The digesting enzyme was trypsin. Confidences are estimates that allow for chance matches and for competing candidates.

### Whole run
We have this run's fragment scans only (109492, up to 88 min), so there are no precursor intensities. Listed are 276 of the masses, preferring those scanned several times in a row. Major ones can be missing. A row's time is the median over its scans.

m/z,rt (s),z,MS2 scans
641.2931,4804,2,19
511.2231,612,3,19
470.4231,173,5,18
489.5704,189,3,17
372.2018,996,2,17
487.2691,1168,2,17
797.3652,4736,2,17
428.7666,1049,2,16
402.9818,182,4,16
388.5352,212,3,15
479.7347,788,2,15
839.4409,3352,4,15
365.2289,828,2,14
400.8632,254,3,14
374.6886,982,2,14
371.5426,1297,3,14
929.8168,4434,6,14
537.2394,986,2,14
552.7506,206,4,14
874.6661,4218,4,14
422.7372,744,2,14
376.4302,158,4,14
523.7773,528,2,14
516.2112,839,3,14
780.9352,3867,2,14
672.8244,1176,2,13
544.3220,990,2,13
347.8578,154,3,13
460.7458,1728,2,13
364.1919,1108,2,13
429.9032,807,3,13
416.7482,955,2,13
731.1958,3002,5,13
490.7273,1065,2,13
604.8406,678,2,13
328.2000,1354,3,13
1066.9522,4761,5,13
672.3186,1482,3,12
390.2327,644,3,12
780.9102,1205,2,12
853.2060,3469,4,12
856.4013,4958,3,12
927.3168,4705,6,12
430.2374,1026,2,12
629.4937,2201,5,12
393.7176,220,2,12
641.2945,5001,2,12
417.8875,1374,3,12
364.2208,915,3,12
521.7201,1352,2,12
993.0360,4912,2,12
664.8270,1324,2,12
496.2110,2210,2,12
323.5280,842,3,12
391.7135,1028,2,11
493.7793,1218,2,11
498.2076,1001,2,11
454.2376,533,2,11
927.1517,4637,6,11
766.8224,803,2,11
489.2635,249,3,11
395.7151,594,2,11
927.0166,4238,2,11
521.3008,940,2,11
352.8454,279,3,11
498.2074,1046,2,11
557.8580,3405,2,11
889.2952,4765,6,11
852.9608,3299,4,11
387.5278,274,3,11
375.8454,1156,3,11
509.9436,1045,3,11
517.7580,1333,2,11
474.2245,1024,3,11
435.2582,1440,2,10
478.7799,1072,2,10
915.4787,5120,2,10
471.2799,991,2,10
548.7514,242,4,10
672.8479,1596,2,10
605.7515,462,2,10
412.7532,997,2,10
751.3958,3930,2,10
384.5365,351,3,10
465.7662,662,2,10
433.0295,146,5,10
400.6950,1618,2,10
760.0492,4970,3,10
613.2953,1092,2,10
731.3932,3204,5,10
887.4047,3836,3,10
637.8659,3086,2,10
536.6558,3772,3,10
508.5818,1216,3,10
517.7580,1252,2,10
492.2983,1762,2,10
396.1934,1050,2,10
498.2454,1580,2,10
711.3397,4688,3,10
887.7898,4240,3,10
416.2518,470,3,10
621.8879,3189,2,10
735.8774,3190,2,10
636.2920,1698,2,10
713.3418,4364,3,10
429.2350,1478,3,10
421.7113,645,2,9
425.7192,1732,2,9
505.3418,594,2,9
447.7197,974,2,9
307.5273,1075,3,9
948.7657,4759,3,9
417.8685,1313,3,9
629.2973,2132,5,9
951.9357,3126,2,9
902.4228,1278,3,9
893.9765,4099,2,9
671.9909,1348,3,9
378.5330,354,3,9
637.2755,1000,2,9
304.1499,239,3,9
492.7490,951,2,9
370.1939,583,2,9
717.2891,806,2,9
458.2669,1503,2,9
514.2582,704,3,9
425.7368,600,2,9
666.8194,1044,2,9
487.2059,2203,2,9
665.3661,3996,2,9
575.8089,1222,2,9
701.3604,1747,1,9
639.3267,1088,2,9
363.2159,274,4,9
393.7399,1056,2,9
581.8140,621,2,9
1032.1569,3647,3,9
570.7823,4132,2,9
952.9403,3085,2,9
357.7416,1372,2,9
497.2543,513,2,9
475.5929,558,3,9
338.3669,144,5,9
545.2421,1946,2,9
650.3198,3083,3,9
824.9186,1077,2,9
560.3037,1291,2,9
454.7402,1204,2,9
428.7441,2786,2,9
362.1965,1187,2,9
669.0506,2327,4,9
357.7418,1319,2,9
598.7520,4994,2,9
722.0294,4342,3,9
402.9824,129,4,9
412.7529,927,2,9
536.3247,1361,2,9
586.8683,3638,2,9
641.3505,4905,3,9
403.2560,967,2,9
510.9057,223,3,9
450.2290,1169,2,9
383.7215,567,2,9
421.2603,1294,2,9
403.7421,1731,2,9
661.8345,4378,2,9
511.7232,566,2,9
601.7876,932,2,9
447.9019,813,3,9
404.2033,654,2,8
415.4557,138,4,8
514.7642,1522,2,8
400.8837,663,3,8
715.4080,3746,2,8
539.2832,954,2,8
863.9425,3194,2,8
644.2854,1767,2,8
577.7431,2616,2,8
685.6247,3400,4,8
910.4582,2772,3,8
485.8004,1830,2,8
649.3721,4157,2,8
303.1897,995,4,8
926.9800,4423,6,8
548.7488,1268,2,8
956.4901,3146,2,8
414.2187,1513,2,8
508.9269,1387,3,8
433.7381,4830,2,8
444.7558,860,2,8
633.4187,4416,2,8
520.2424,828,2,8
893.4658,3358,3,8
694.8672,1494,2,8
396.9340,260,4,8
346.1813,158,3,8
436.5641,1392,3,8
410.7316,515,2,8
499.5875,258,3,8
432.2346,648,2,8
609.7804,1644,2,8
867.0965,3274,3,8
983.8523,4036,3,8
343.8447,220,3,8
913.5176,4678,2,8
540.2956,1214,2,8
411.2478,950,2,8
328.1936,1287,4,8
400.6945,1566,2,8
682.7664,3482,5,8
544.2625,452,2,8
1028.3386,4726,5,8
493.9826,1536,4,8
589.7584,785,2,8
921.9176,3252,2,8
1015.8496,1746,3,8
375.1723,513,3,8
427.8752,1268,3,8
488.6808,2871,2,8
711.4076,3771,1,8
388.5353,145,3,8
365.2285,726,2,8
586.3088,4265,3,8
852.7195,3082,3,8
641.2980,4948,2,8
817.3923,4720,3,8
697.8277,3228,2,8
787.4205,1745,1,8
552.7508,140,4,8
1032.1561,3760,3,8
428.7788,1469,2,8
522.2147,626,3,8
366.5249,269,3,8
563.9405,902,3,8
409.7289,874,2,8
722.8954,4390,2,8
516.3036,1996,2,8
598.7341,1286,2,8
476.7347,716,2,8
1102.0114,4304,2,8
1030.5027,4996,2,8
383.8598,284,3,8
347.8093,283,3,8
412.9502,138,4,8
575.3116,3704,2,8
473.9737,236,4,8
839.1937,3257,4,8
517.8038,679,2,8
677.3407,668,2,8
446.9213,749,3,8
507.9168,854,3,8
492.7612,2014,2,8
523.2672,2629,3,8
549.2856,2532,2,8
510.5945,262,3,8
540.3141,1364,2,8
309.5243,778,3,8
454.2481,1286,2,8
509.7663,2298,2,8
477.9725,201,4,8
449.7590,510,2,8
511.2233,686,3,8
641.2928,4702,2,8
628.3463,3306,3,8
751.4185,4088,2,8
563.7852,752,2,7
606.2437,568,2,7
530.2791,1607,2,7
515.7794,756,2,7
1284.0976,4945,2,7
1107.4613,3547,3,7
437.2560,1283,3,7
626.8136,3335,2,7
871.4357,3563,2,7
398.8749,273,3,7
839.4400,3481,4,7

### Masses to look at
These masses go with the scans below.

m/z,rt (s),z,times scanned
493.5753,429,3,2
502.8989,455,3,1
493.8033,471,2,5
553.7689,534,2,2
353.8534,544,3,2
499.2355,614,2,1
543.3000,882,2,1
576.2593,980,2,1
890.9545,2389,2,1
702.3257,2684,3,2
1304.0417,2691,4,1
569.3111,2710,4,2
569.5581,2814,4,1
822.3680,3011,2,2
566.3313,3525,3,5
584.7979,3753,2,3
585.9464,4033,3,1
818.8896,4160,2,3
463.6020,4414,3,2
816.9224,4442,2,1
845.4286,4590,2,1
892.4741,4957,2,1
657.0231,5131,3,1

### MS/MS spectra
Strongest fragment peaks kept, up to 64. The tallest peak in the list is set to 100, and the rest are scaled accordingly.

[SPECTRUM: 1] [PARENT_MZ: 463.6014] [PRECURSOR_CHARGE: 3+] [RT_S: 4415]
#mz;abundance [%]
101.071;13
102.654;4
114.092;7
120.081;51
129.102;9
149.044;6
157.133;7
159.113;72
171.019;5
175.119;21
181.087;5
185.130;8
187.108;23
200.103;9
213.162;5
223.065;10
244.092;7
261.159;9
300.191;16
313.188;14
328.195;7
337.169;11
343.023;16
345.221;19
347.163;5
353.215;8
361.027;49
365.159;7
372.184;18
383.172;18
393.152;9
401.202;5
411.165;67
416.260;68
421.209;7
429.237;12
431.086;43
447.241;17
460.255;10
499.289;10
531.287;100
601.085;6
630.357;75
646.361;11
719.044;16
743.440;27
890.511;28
Peptide: SVLAQFLVDAGIR
Estimated probability: 99%
Explained peaks: 531.287 (y5) | 630.357 (y6) | 159.113 (a2) | 416.260 (y4) | 120.081 (imm F) | 890.511 (y8) | 743.440 (y7) | 187.108 (b2) | 175.119 (y1) | 345.221 (y3) | 300.191 (b3) | 313.188 (int LAQ) | 101.071 (imm Q) | 646.361 (b6) | 460.255 (int LAQF) | 499.289 (b5) | 200.103 (int AQ) | 261.159 (int FL) | 185.130 (int LA) | 353.215 (b4-H2O) | 244.092 (int DAG) | 328.195 (y3-NH3) | 157.133 (int LA-CO)

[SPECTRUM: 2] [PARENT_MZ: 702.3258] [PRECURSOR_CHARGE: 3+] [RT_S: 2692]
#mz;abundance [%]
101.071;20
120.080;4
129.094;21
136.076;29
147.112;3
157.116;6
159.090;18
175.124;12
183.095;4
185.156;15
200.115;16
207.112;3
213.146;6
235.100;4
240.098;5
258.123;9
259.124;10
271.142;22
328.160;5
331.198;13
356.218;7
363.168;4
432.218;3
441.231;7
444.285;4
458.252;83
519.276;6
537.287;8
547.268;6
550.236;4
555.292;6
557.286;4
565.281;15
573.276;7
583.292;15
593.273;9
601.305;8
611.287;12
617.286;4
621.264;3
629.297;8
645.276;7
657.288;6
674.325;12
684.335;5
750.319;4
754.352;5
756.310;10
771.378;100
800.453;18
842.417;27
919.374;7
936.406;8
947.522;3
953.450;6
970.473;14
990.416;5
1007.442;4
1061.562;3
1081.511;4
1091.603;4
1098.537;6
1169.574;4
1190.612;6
Peptide: WASNWQYAQQAPTDPWR
Estimated probability: 99%
Explained peaks: 771.378 (y6) | 458.252 (y3) | 136.076 (imm Y) | 842.417 (y7) | 101.071 (imm Q) | 159.090 (imm W) | 970.473 (y8) | 674.325 (y5) | 756.310 (b6-NH3) | 258.123 (b2) | 936.406 (b7) | 441.231 (y3-NH3) | 919.374 (b7-NH3) | 573.276 (y4) | 645.276 (b5) | 953.450 (y8-NH3) | 1098.537 (y9) | 657.288 (y5-NH3) | 990.416 (b8-NH3) | 328.160 (int AQQ) | 754.352 (y6-NH3) | 363.168 (int QYA) | 1007.442 (b8) | 1169.574 (y10) | 1081.511 (y9-NH3) | 617.286 (a5)

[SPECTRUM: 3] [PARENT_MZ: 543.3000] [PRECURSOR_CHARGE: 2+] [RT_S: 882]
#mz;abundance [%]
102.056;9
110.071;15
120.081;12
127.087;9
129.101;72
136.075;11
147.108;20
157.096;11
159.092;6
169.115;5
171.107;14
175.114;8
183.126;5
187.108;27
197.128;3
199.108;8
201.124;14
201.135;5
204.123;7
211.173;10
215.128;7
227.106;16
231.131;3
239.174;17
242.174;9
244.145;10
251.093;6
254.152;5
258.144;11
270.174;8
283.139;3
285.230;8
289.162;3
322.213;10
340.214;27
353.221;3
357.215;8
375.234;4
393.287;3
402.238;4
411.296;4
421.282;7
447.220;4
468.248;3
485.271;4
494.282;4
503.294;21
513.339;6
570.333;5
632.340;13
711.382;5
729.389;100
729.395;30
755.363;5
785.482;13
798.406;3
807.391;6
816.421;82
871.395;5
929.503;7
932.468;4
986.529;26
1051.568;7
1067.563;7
Peptide: VGISPETINR
Estimated probability: 99%
Explained peaks: 729.389 (y6) | 816.421 (y7) | 129.101 (a2) | 986.529 (y9) | 503.294 (y4) | 201.124 (int IS) | 632.340 (y5) | 258.144 (int GIS) | 157.096 (b2) | 102.056 (imm E) | 357.215 (b4) | 929.503 (y8) | 711.382 (y6-H2O) | 798.406 (y7-H2O) | 289.162 (y2)

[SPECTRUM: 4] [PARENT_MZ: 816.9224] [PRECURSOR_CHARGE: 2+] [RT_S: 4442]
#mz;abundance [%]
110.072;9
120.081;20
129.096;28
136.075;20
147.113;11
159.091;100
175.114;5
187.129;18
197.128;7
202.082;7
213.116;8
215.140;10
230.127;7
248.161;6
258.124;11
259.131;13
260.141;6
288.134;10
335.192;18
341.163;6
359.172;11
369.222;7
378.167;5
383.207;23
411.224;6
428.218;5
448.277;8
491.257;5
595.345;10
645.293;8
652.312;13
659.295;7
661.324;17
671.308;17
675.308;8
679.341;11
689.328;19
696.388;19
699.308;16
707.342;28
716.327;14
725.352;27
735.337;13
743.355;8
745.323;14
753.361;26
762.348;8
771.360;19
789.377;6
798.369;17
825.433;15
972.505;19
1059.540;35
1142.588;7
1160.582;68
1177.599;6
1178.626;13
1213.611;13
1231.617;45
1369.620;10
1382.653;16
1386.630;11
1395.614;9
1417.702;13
Peptide: LTWATSFETFLSTK at M+1
Estimated probability: 99%
Explained peaks: 159.091 (imm W) | 1160.582 (y10) | 1231.617 (y11) | 1059.540 (y9) | 383.207 (b3-H2O) | 120.081 (imm F) | 696.388 (y6) | 972.505 (y8) | 335.192 (y3) | 825.433 (y7) | 1213.611 (y11-H2O) | 1417.702 (y12) | 147.113 (y1) | 258.124 (int WA) | 359.172 (int TWA) | 215.140 (b2) | 288.134 (int TW) | 595.345 (y5) | 448.277 (y4) | 1142.588 (y10-H2O) | 230.127 (int WA-CO) | 197.128 (b2-H2O) | 341.163 (int TWA-H2O) | 248.161 (y2) | 260.141 (int TW-CO) | 378.167 (int FET)

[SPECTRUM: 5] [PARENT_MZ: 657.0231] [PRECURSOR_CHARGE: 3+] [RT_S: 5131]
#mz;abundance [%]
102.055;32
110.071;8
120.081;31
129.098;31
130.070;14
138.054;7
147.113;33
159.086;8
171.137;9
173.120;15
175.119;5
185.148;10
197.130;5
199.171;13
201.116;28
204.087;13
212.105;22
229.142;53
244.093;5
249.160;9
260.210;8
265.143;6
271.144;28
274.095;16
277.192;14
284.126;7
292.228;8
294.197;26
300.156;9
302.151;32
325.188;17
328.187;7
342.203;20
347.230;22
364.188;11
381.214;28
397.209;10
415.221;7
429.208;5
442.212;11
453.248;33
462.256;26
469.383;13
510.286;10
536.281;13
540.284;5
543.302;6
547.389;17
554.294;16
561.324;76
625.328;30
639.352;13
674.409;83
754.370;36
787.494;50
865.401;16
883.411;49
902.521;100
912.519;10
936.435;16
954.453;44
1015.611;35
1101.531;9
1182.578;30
Peptide: PNIQTAEEALDLIVDSIK
Estimated probability: 99%
Explained peaks: 902.521 (y8) | 674.409 (y6) | 561.324 (y5) | 787.494 (y7) | 883.411 (b8) | 954.453 (b9) | 754.370 (b7) | 1015.611 (y9) | 147.113 (y1) | 453.248 (b4) | 102.055 (imm E) | 1182.578 (b11) | 625.328 (b6) | 462.256 (y4) | 212.105 (b2) | 347.230 (y3) | 342.203 (int LDL) | 325.188 (b3) | 554.294 (b5) | 936.435 (b9-H2O) | 865.401 (b8-H2O) | 536.281 (b5-H2O) | 300.156 (int ALD) | 415.221 (int IVDS) | 328.187 (int IVD)

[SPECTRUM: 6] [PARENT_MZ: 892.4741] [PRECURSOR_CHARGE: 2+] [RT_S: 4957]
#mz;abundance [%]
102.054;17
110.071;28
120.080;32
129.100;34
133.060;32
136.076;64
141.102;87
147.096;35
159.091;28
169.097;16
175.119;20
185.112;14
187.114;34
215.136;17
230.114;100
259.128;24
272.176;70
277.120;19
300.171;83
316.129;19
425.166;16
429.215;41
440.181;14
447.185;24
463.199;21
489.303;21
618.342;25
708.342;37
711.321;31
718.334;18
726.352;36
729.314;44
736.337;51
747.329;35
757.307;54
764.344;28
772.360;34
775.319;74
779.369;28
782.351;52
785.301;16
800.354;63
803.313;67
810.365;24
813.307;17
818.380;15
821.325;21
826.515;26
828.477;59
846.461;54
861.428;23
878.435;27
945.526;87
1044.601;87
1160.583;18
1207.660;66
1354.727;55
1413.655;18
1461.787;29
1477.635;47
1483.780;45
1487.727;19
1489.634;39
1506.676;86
Peptide: LWEFYVVDIEQTLK at M+1
Estimated probability: 99%
Explained peaks: 945.526 (y8) | 1044.601 (y9) | 300.171 (b2) | 272.176 (a2) | 1207.660 (y10) | 136.076 (imm Y) | 1354.727 (y11) | 846.461 (y7) | 1483.780 (y12) | 429.215 (b3) | 120.080 (imm F) | 159.091 (imm W) | 618.342 (y5) | 489.303 (y4) | 463.199 (int WEF) | 102.054 (imm E) | 440.181 (int EFY)

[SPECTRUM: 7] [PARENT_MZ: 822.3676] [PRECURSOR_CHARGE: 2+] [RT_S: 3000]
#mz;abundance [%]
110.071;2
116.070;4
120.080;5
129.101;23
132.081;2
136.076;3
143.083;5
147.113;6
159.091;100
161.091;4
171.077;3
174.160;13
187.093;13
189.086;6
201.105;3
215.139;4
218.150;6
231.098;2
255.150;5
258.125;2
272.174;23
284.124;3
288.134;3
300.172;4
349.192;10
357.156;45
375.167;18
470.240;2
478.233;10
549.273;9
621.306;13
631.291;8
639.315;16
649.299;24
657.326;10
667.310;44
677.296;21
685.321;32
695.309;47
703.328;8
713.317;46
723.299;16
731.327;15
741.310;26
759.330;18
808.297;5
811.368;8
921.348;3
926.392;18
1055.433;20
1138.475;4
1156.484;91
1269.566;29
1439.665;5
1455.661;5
Peptide: STWITEDDFAEMAK
Estimated probability: 99%
Explained peaks: 159.091 (imm W) | 1156.484 (y10) | 357.156 (b3-H2O) | 1269.566 (y11) | 272.174 (int WI-CO) | 129.101 (y1-H2O) | 1055.433 (y9) | 375.167 (b3) | 926.392 (y8) | 349.192 (y3) | 478.233 (y4) | 549.273 (y5) | 811.368 (y7) | 218.150 (y2) | 147.113 (y1) | 189.086 (b2) | 120.080 (imm F) | 1455.661 (y12) | 300.172 (int WI) | 1138.475 (y10-H2O) | 215.139 (int IT) | 161.091 (a2) | 171.077 (b2-H2O) | 288.134 (int TW) | 231.098 (int TE) | 470.240 (b4-H2O)

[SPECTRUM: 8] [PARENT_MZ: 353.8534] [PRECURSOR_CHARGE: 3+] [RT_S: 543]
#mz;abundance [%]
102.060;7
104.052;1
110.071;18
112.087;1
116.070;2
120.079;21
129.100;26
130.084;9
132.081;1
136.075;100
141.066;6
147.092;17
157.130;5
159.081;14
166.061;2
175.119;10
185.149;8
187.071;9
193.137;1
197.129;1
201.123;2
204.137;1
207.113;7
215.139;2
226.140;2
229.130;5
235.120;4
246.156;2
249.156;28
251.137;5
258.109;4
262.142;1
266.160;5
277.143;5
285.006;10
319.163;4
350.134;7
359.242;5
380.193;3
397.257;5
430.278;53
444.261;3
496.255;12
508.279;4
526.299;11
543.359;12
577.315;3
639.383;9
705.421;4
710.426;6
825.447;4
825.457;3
Peptide: YADALEIHK
Estimated probability: 99%
Explained peaks: 136.075 (imm Y) | 110.071 (imm H) | 526.299 (y4) | 639.383 (y5) | 207.113 (a2) | 350.134 (b3) | 710.426 (y6) | 397.257 (y3) | 266.160 (y2-H2O) | 258.109 (int ADA) | 825.447 (y7) | 380.193 (int EIH)

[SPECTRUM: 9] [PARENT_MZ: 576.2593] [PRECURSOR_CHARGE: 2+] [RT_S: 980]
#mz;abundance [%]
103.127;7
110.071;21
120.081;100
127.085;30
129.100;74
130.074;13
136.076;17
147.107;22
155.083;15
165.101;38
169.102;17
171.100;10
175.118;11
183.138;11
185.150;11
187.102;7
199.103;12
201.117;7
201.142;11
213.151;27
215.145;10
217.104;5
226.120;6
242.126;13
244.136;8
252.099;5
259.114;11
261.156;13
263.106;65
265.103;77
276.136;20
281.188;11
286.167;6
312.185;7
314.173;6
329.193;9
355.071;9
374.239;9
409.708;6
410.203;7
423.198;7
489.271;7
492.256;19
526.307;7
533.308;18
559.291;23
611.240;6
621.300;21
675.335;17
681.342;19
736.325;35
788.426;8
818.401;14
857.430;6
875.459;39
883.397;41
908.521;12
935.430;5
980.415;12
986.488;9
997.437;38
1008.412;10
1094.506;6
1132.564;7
Peptide: GPNFDEYGPR
Estimated probability: 99%
Explained peaks: 120.081 (imm F) | 883.397 (y7) | 997.437 (y8) | 736.325 (y6) | 127.085 (a2) | 621.300 (y5) | 492.256 (y4) | 136.076 (imm Y) | 155.083 (b2) | 980.415 (y8-NH3) | 175.118 (y1) | 329.193 (y3) | 1094.506 (y9) | 252.099 (b3-NH3)

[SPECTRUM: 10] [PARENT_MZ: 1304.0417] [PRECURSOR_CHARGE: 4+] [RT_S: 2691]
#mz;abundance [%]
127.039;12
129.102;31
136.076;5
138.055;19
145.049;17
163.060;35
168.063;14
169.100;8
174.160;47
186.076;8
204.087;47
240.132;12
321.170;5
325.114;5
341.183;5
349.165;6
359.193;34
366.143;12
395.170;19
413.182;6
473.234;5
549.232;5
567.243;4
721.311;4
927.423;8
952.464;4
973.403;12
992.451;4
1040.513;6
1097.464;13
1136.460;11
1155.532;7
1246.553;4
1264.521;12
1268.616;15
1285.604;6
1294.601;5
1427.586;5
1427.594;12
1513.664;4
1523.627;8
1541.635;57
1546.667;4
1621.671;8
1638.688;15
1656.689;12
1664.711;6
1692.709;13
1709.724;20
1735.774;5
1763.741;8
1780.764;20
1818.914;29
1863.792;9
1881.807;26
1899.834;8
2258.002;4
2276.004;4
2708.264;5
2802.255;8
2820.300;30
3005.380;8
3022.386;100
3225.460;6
Peptide: unidentified

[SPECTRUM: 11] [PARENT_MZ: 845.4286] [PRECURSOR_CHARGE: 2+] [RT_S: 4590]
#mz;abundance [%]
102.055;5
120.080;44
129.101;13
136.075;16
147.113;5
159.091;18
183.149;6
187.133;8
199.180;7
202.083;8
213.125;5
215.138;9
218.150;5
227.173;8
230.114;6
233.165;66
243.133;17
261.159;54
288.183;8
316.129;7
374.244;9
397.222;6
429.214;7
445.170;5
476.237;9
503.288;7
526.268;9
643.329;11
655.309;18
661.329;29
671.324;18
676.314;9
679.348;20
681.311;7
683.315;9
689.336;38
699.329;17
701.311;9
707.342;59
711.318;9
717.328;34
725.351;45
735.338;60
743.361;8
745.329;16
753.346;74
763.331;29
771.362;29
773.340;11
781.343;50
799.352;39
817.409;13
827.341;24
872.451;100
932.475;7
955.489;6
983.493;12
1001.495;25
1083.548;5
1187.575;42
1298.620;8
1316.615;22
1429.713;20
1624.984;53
Peptide: FILEWEPIWEEAK
Estimated probability: 99%
Explained peaks: 872.451 (y7) | 233.165 (a2) | 261.159 (b2) | 120.080 (imm F) | 1187.575 (y9) | 1001.495 (y8) | 1316.615 (y10) | 1429.713 (y11) | 159.091 (imm W) | 655.309 (int PIWEE) | 129.101 (y1-H2O) | 374.244 (b3) | 476.237 (y4) | 526.268 (int WEPI) | 503.288 (b4) | 429.214 (int LEW) | 397.222 (int PIW) | 445.170 (int EWE) | 147.113 (y1) | 218.150 (y2) | 102.055 (imm E)

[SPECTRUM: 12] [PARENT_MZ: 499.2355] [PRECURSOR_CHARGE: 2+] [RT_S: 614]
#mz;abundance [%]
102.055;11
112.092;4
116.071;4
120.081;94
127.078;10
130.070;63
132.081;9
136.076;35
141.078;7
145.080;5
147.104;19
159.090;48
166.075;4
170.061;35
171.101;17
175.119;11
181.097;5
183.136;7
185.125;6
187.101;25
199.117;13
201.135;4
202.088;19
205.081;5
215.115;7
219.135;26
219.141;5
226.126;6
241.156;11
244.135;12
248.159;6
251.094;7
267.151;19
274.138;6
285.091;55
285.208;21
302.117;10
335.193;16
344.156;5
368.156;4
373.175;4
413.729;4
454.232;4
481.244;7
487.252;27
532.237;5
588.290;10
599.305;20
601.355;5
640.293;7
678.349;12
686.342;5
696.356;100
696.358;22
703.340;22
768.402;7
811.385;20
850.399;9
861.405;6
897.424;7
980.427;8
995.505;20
Peptide: WDPTYSTK
Estimated probability: 98%
Explained peaks: 696.356 (y6) | 159.090 (imm W) | 136.076 (imm Y) | 811.385 (y7) | 599.305 (y5) | 335.193 (y3) | 678.349 (y6-H2O) | 302.117 (b2) | 248.159 (y2)

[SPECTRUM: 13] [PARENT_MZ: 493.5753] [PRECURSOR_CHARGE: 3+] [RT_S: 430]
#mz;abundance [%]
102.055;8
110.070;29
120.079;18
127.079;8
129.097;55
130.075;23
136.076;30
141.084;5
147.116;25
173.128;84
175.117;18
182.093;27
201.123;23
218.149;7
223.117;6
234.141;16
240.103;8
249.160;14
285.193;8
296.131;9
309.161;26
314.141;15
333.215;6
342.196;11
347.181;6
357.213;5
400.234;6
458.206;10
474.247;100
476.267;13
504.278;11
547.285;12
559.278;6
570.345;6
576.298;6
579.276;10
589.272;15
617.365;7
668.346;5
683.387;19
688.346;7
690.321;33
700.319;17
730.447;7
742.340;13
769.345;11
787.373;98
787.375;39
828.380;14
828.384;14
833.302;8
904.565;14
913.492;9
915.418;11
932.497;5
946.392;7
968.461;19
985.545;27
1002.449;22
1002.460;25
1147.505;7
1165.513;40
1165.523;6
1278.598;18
Peptide: SLIYSSHDQDVSK
Estimated probability: 99%
Explained peaks: 173.128 (a2) | 1165.513 (y10) | 136.076 (imm Y) | 110.070 (imm H) | 201.123 (b2) | 1002.449 (y9) | 1278.598 (y11) | 828.384 (y7) | 915.418 (y8) | 1147.505 (y10-H2O) | 576.298 (y5) | 333.215 (y3)

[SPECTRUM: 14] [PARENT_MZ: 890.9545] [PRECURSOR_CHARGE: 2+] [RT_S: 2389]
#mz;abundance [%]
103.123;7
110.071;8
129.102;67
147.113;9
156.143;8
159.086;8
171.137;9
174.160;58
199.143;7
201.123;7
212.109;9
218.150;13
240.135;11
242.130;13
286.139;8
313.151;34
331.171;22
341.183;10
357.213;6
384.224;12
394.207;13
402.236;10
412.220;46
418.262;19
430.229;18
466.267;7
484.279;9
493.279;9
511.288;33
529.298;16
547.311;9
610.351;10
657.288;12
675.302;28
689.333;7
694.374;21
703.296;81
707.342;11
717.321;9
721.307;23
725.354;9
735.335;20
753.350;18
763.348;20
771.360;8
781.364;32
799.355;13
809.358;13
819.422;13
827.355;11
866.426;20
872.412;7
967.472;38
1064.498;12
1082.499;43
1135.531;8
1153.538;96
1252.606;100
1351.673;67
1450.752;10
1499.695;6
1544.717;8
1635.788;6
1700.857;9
Peptide: ATGTVVVADTGDFESIAK
Estimated probability: 99%
Explained peaks: 1252.606 (y12) | 1153.538 (y11) | 129.102 (y1-H2O) | 1351.673 (y13) | 412.220 (b5-H2O) | 1082.499 (y10) | 967.472 (y9) | 313.151 (b4-H2O) | 511.288 (b6-H2O) | 694.374 (y6) | 866.426 (y8) | 418.262 (y4) | 430.229 (b5) | 529.298 (b6) | 218.150 (y2) | 1064.498 (y10-H2O) | 1450.752 (y14) | 610.351 (b7-H2O) | 402.236 (a5) | 147.113 (y1) | 547.311 (y5) | 1135.531 (y11-H2O) | 286.139 (int VAD) | 199.143 (int VV) | 201.123 (y2-NH3) | 357.213 (int GTVV)

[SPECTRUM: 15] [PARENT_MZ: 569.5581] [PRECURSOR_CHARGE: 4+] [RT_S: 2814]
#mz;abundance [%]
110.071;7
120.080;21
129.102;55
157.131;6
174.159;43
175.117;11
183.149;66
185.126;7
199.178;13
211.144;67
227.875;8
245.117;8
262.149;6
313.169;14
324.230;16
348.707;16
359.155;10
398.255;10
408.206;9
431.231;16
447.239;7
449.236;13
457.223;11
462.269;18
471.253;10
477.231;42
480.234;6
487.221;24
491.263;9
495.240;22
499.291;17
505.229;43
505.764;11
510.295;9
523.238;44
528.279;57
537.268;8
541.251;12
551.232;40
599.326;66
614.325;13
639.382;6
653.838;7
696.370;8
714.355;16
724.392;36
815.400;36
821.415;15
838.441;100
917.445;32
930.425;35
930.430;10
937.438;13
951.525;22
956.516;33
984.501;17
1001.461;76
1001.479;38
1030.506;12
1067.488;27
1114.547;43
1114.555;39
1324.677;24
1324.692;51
Peptide: KDGGLGPVNIPLIADTN[+0.9840]HSLSR
Estimated probability: 99%
Explained peaks: 838.441 (b9) | 1001.461 (y9) | 599.326 (y5) | 528.279 (b6) | 1324.692 (y12) | 1114.547 (y10) | 724.392 (b8) | 815.400 (y7) | 951.525 (b10) | 462.269 (y4) | 324.230 (int IPL) | 714.355 (y6) | 821.415 (b9-NH3) | 313.169 (b7²⁺) | 614.325 (y11²⁺) | 175.117 (y1) | 471.253 (b5) | 930.430 (y8) | 510.295 (int PLIAD) | 408.206 (y7²⁺) | 653.838 (y12-H2O²⁺) | 110.071 (imm H) | 262.149 (y2)

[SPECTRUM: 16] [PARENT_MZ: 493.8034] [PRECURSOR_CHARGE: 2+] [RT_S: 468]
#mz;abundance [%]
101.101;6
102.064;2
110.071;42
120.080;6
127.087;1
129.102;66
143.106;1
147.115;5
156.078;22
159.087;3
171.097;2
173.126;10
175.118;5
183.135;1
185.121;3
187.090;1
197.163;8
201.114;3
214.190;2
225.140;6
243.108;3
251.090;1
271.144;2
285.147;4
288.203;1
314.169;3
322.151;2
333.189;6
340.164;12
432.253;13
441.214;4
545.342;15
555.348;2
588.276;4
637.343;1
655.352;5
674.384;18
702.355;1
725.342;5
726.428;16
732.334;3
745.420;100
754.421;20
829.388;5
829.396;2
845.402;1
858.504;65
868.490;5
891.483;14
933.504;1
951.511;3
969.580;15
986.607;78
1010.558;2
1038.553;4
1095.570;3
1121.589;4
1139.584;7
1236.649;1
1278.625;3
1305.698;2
Peptide: KLAELVGTR
Estimated probability: 99%
Explained peaks: 745.420 (y7) | 858.504 (y8) | 674.384 (y6) | 545.342 (y5) | 432.253 (y4) | 333.189 (y3) | 175.118 (y1) | 314.169 (int LAE) | 214.190 (a2) | 555.348 (b5)

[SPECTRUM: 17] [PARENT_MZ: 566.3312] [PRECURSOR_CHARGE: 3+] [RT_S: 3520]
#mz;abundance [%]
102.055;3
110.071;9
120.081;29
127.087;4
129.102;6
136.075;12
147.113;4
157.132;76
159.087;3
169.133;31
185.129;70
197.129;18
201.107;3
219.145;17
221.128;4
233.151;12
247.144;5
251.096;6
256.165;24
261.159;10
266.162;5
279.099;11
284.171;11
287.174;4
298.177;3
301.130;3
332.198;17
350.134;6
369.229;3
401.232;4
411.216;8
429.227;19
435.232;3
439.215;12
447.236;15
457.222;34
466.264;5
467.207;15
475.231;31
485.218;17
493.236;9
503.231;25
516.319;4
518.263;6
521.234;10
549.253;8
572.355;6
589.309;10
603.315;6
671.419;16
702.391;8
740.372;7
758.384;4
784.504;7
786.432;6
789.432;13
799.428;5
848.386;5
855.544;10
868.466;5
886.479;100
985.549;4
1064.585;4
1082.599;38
Peptide: ALAIFVPVPSLAAYHK
Estimated probability: 99%
Explained peaks: 886.479 (y8) | 157.132 (a2) | 185.129 (b2) | 1082.599 (y10) | 169.133 (int VP-CO) | 120.081 (imm F) | 256.165 (b3) | 429.227 (y3-H2O) | 197.129 (int VP) | 332.198 (int AIF) | 447.236 (y3) | 789.432 (y7) | 136.075 (imm Y) | 284.171 (y2) | 261.159 (int IF) | 589.309 (y5) | 110.071 (imm H) | 702.391 (y6) | 603.315 (int PSLAAY) | 129.102 (y1-H2O) | 266.162 (y2-H2O) | 247.144 (int FV) | 868.466 (y8-H2O) | 985.549 (y9) | 516.319 (b5) | 1064.585 (y10-H2O) | 147.113 (y1) | 435.232 (y8-NH3²⁺) | 301.130 (int YH) | 298.177 (int PSL)

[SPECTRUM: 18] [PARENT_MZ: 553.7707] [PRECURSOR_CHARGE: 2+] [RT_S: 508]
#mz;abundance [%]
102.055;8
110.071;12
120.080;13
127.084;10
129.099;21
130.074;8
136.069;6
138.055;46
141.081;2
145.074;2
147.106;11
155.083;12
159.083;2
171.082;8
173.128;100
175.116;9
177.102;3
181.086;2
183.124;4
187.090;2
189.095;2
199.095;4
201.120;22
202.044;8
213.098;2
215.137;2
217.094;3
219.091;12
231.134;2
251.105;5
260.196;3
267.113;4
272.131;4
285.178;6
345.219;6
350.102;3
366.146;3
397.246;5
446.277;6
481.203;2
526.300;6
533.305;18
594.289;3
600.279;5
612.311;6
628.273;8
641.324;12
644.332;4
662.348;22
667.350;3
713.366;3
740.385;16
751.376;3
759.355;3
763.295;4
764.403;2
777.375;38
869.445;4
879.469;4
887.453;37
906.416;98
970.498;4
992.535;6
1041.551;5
Peptide: SIEDESTGLR
Estimated probability: 99%
Explained peaks: 173.128 (a2) | 906.416 (y8) | 777.375 (y7) | 201.120 (b2) | 662.348 (y6) | 533.305 (y5) | 175.116 (y1) | 102.055 (imm E) | 345.219 (y3) | 446.277 (y4) | 644.332 (y6-H2O) | 759.355 (y7-H2O)

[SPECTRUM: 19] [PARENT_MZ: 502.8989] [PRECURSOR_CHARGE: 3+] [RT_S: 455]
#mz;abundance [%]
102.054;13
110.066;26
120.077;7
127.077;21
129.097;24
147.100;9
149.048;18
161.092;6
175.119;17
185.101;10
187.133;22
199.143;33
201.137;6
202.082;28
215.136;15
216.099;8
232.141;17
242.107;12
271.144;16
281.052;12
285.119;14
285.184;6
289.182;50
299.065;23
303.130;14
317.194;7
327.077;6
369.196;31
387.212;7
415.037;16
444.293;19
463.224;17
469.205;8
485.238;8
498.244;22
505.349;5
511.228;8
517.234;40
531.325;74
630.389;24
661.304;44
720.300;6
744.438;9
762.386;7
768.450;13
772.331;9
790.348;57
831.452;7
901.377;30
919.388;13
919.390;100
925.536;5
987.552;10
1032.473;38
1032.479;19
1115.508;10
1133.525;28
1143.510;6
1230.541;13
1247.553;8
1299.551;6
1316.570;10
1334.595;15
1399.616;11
Peptide: ATSNTLEEYEHGR
Estimated probability: 99%
Explained peaks: 919.390 (y7) | 790.348 (y6) | 661.304 (y5) | 1032.473 (y8) | 369.196 (y3) | 901.377 (y7-H2O) | 1133.525 (y9) | 498.244 (y4) | 175.119 (y1) | 232.141 (y2) | 1334.595 (y11) | 285.119 (int TSN-H2O) | 303.130 (int TSN) | 102.054 (imm E) | 1230.541 (y10-NH3) | 1115.508 (y9-H2O) | 1316.570 (y11-H2O) | 185.101 (y3²⁺) | 772.331 (y6-H2O) | 1247.553 (y10)
Probably co-isolated: GDSNVSGIVR (2+), giving 444.293 (y4) | 531.325 (y5) | 630.389 (y6) | 744.438 (y7)

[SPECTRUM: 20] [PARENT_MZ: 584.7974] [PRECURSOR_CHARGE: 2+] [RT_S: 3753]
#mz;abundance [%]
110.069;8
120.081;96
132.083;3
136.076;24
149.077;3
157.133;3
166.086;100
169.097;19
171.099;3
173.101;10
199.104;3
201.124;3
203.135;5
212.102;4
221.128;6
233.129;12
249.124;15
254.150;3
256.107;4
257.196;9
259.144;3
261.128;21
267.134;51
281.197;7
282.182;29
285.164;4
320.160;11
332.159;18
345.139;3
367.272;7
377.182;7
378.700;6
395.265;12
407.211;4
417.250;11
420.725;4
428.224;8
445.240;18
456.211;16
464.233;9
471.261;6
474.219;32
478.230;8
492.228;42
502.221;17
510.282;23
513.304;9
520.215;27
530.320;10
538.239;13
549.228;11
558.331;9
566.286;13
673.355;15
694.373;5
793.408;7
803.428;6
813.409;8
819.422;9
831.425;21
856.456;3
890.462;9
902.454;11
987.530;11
Peptide: YPALLDTGATF
Estimated probability: 99%
Explained peaks: 166.086 (y1) | 120.081 (imm F) | 267.134 (y2) | 282.182 (int PAL) | 136.076 (imm Y) | 261.128 (b2) | 831.425 (b8) | 169.097 (int PA) | 445.240 (b4) | 332.159 (b3) | 673.355 (b6) | 249.124 (y2-H2O) | 395.265 (int PALL) | 233.129 (a2) | 320.160 (y3-H2O) | 902.454 (b9) | 417.250 (a4) | 987.530 (y10-H2O) | 558.331 (b5) | 819.422 (y8-H2O) | 890.462 (y9-H2O) | 813.409 (b8-H2O) | 478.230 (y5-H2O) | 377.182 (y4-H2O) | 803.428 (a8) | 345.139 (int DTGA)

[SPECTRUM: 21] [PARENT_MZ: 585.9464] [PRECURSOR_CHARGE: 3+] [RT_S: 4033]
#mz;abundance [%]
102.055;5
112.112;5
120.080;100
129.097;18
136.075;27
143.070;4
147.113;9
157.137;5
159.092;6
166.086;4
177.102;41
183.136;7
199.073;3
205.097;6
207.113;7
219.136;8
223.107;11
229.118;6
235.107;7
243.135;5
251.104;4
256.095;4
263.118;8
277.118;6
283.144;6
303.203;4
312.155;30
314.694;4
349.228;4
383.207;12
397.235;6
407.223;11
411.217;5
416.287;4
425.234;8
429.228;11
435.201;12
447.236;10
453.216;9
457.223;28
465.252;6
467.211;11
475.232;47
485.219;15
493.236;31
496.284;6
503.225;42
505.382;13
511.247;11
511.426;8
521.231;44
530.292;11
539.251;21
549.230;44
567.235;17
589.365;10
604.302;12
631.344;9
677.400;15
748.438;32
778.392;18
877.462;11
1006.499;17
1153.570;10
Peptide: GFFSYFEVFSHPYK at M+1
Estimated probability: 85%
Explained peaks: 120.080 (imm F) | 177.102 (a2) | 136.075 (imm Y) | 539.251 (int YFEV) | 778.392 (y6) | 1006.499 (y8) | 877.462 (y7) | 1153.570 (y9) | 147.113 (y1) | 205.097 (b2) | 102.055 (imm E)

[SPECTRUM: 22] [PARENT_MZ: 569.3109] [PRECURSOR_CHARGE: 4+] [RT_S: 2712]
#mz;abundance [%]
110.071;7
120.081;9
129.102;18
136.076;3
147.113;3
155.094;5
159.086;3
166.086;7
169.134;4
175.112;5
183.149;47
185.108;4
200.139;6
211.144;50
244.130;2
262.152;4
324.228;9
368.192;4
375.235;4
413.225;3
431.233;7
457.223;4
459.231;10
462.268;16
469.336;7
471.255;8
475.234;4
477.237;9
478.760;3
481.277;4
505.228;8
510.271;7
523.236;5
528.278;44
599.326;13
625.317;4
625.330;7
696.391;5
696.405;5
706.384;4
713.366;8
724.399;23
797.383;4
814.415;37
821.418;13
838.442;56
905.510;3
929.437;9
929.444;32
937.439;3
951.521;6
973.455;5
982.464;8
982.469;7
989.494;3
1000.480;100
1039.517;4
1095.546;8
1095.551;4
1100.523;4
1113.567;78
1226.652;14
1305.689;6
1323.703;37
Against scan 15, the neutral mass is about 0.99 Da lighter. Recurring here: that scan's b5, b6, b8, b9, b10, y2, y4 and y5. Moved by the same mass: that scan's y6 to 713.366, y7 to 814.415, y8 to 929.444, y9 to 1000.480, y10 to 1113.567.
Peptide: KDGGLGPVNIPLIADTNHSLSR
Estimated probability: 99%
Explained peaks: 1000.480 (y9) | 1113.567 (y10) | 838.442 (b9) | 211.144 (int IP) | 183.149 (int IP-CO) | 528.278 (b6) | 814.415 (y7) | 1323.703 (y12) | 929.444 (y8) | 724.399 (b8) | 462.268 (y4) | 1226.652 (y11) | 599.326 (y5) | 821.418 (b9-NH3) | 324.228 (int IPL) | 713.366 (y6) | 471.255 (b5) | 510.271 (b6-H2O) | 982.469 (y9-H2O) | 625.330 (b7) | 110.071 (imm H) | 951.521 (b10) | 1305.689 (y12-H2O) | 696.405 (a8) | 368.192 (int GPVN) | 262.152 (y2) | 1095.551 (y10-H2O) | 706.384 (b8-H2O) | 797.383 (y7-NH3) | 375.235 (y3) | 244.130 (b2)

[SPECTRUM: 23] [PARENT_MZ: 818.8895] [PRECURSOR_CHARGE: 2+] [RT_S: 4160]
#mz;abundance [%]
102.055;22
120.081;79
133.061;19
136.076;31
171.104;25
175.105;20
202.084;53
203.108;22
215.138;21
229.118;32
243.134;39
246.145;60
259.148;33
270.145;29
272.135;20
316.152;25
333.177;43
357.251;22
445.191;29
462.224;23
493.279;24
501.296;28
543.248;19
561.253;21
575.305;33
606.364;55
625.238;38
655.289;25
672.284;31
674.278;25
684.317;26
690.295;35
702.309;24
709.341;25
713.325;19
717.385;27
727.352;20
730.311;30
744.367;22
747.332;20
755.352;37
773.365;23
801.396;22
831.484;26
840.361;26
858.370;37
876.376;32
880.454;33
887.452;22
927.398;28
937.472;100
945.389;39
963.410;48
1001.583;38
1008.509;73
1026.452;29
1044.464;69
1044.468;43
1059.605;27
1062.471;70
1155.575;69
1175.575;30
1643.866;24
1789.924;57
Peptide: TTSN[+0.9840]GVEWSVIESNL
Estimated probability: 90%
Explained peaks: 1062.471 (b10) | 1044.464 (b10-H2O) | 246.145 (y2) | 963.410 (b9) | 333.177 (y3) | 945.389 (b9-H2O) | 858.370 (b8-H2O) | 690.295 (b7) | 575.305 (y5) | 229.118 (y2-NH3) | 876.376 (b8) | 672.284 (b7-H2O) | 1175.575 (b11) | 445.191 (y4-NH3) | 316.152 (y3-NH3) | 462.224 (y4) | 102.055 (imm E) | 561.253 (b6) | 543.248 (b6-H2O)

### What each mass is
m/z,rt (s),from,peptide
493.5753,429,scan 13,SLIYSSHDQDVSK
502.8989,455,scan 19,ATSNTLEEYEHGR
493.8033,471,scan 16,KLAELVGTR
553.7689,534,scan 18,SIEDESTGLR
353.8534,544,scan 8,YADALEIHK
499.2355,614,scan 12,WDPTYSTK
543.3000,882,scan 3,VGISPETINR
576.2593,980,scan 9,GPNFDEYGPR
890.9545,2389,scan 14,ATGTVVVADTGDFESIAK
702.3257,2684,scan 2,WASNWQYAQQAPTDPWR
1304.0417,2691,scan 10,unknown
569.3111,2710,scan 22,KDGGLGPVNIPLIADTNHSLSR
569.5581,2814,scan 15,KDGGLGPVNIPLIADTN[+0.9840]HSLSR
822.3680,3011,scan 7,STWITEDDFAEMAK
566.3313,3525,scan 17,ALAIFVPVPSLAAYHK
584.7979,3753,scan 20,YPALLDTGATF
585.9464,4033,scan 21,GFFSYFEVFSHPYK at M+1
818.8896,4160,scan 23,TTSN[+0.9840]GVEWSVIESNL
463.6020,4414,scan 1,SVLAQFLVDAGIR
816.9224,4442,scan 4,LTWATSFETFLSTK at M+1
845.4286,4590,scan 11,FILEWEPIWEEAK
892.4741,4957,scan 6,LWEFYVVDIEQTLK at M+1
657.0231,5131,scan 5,PNIQTAEEALDLIVDSIK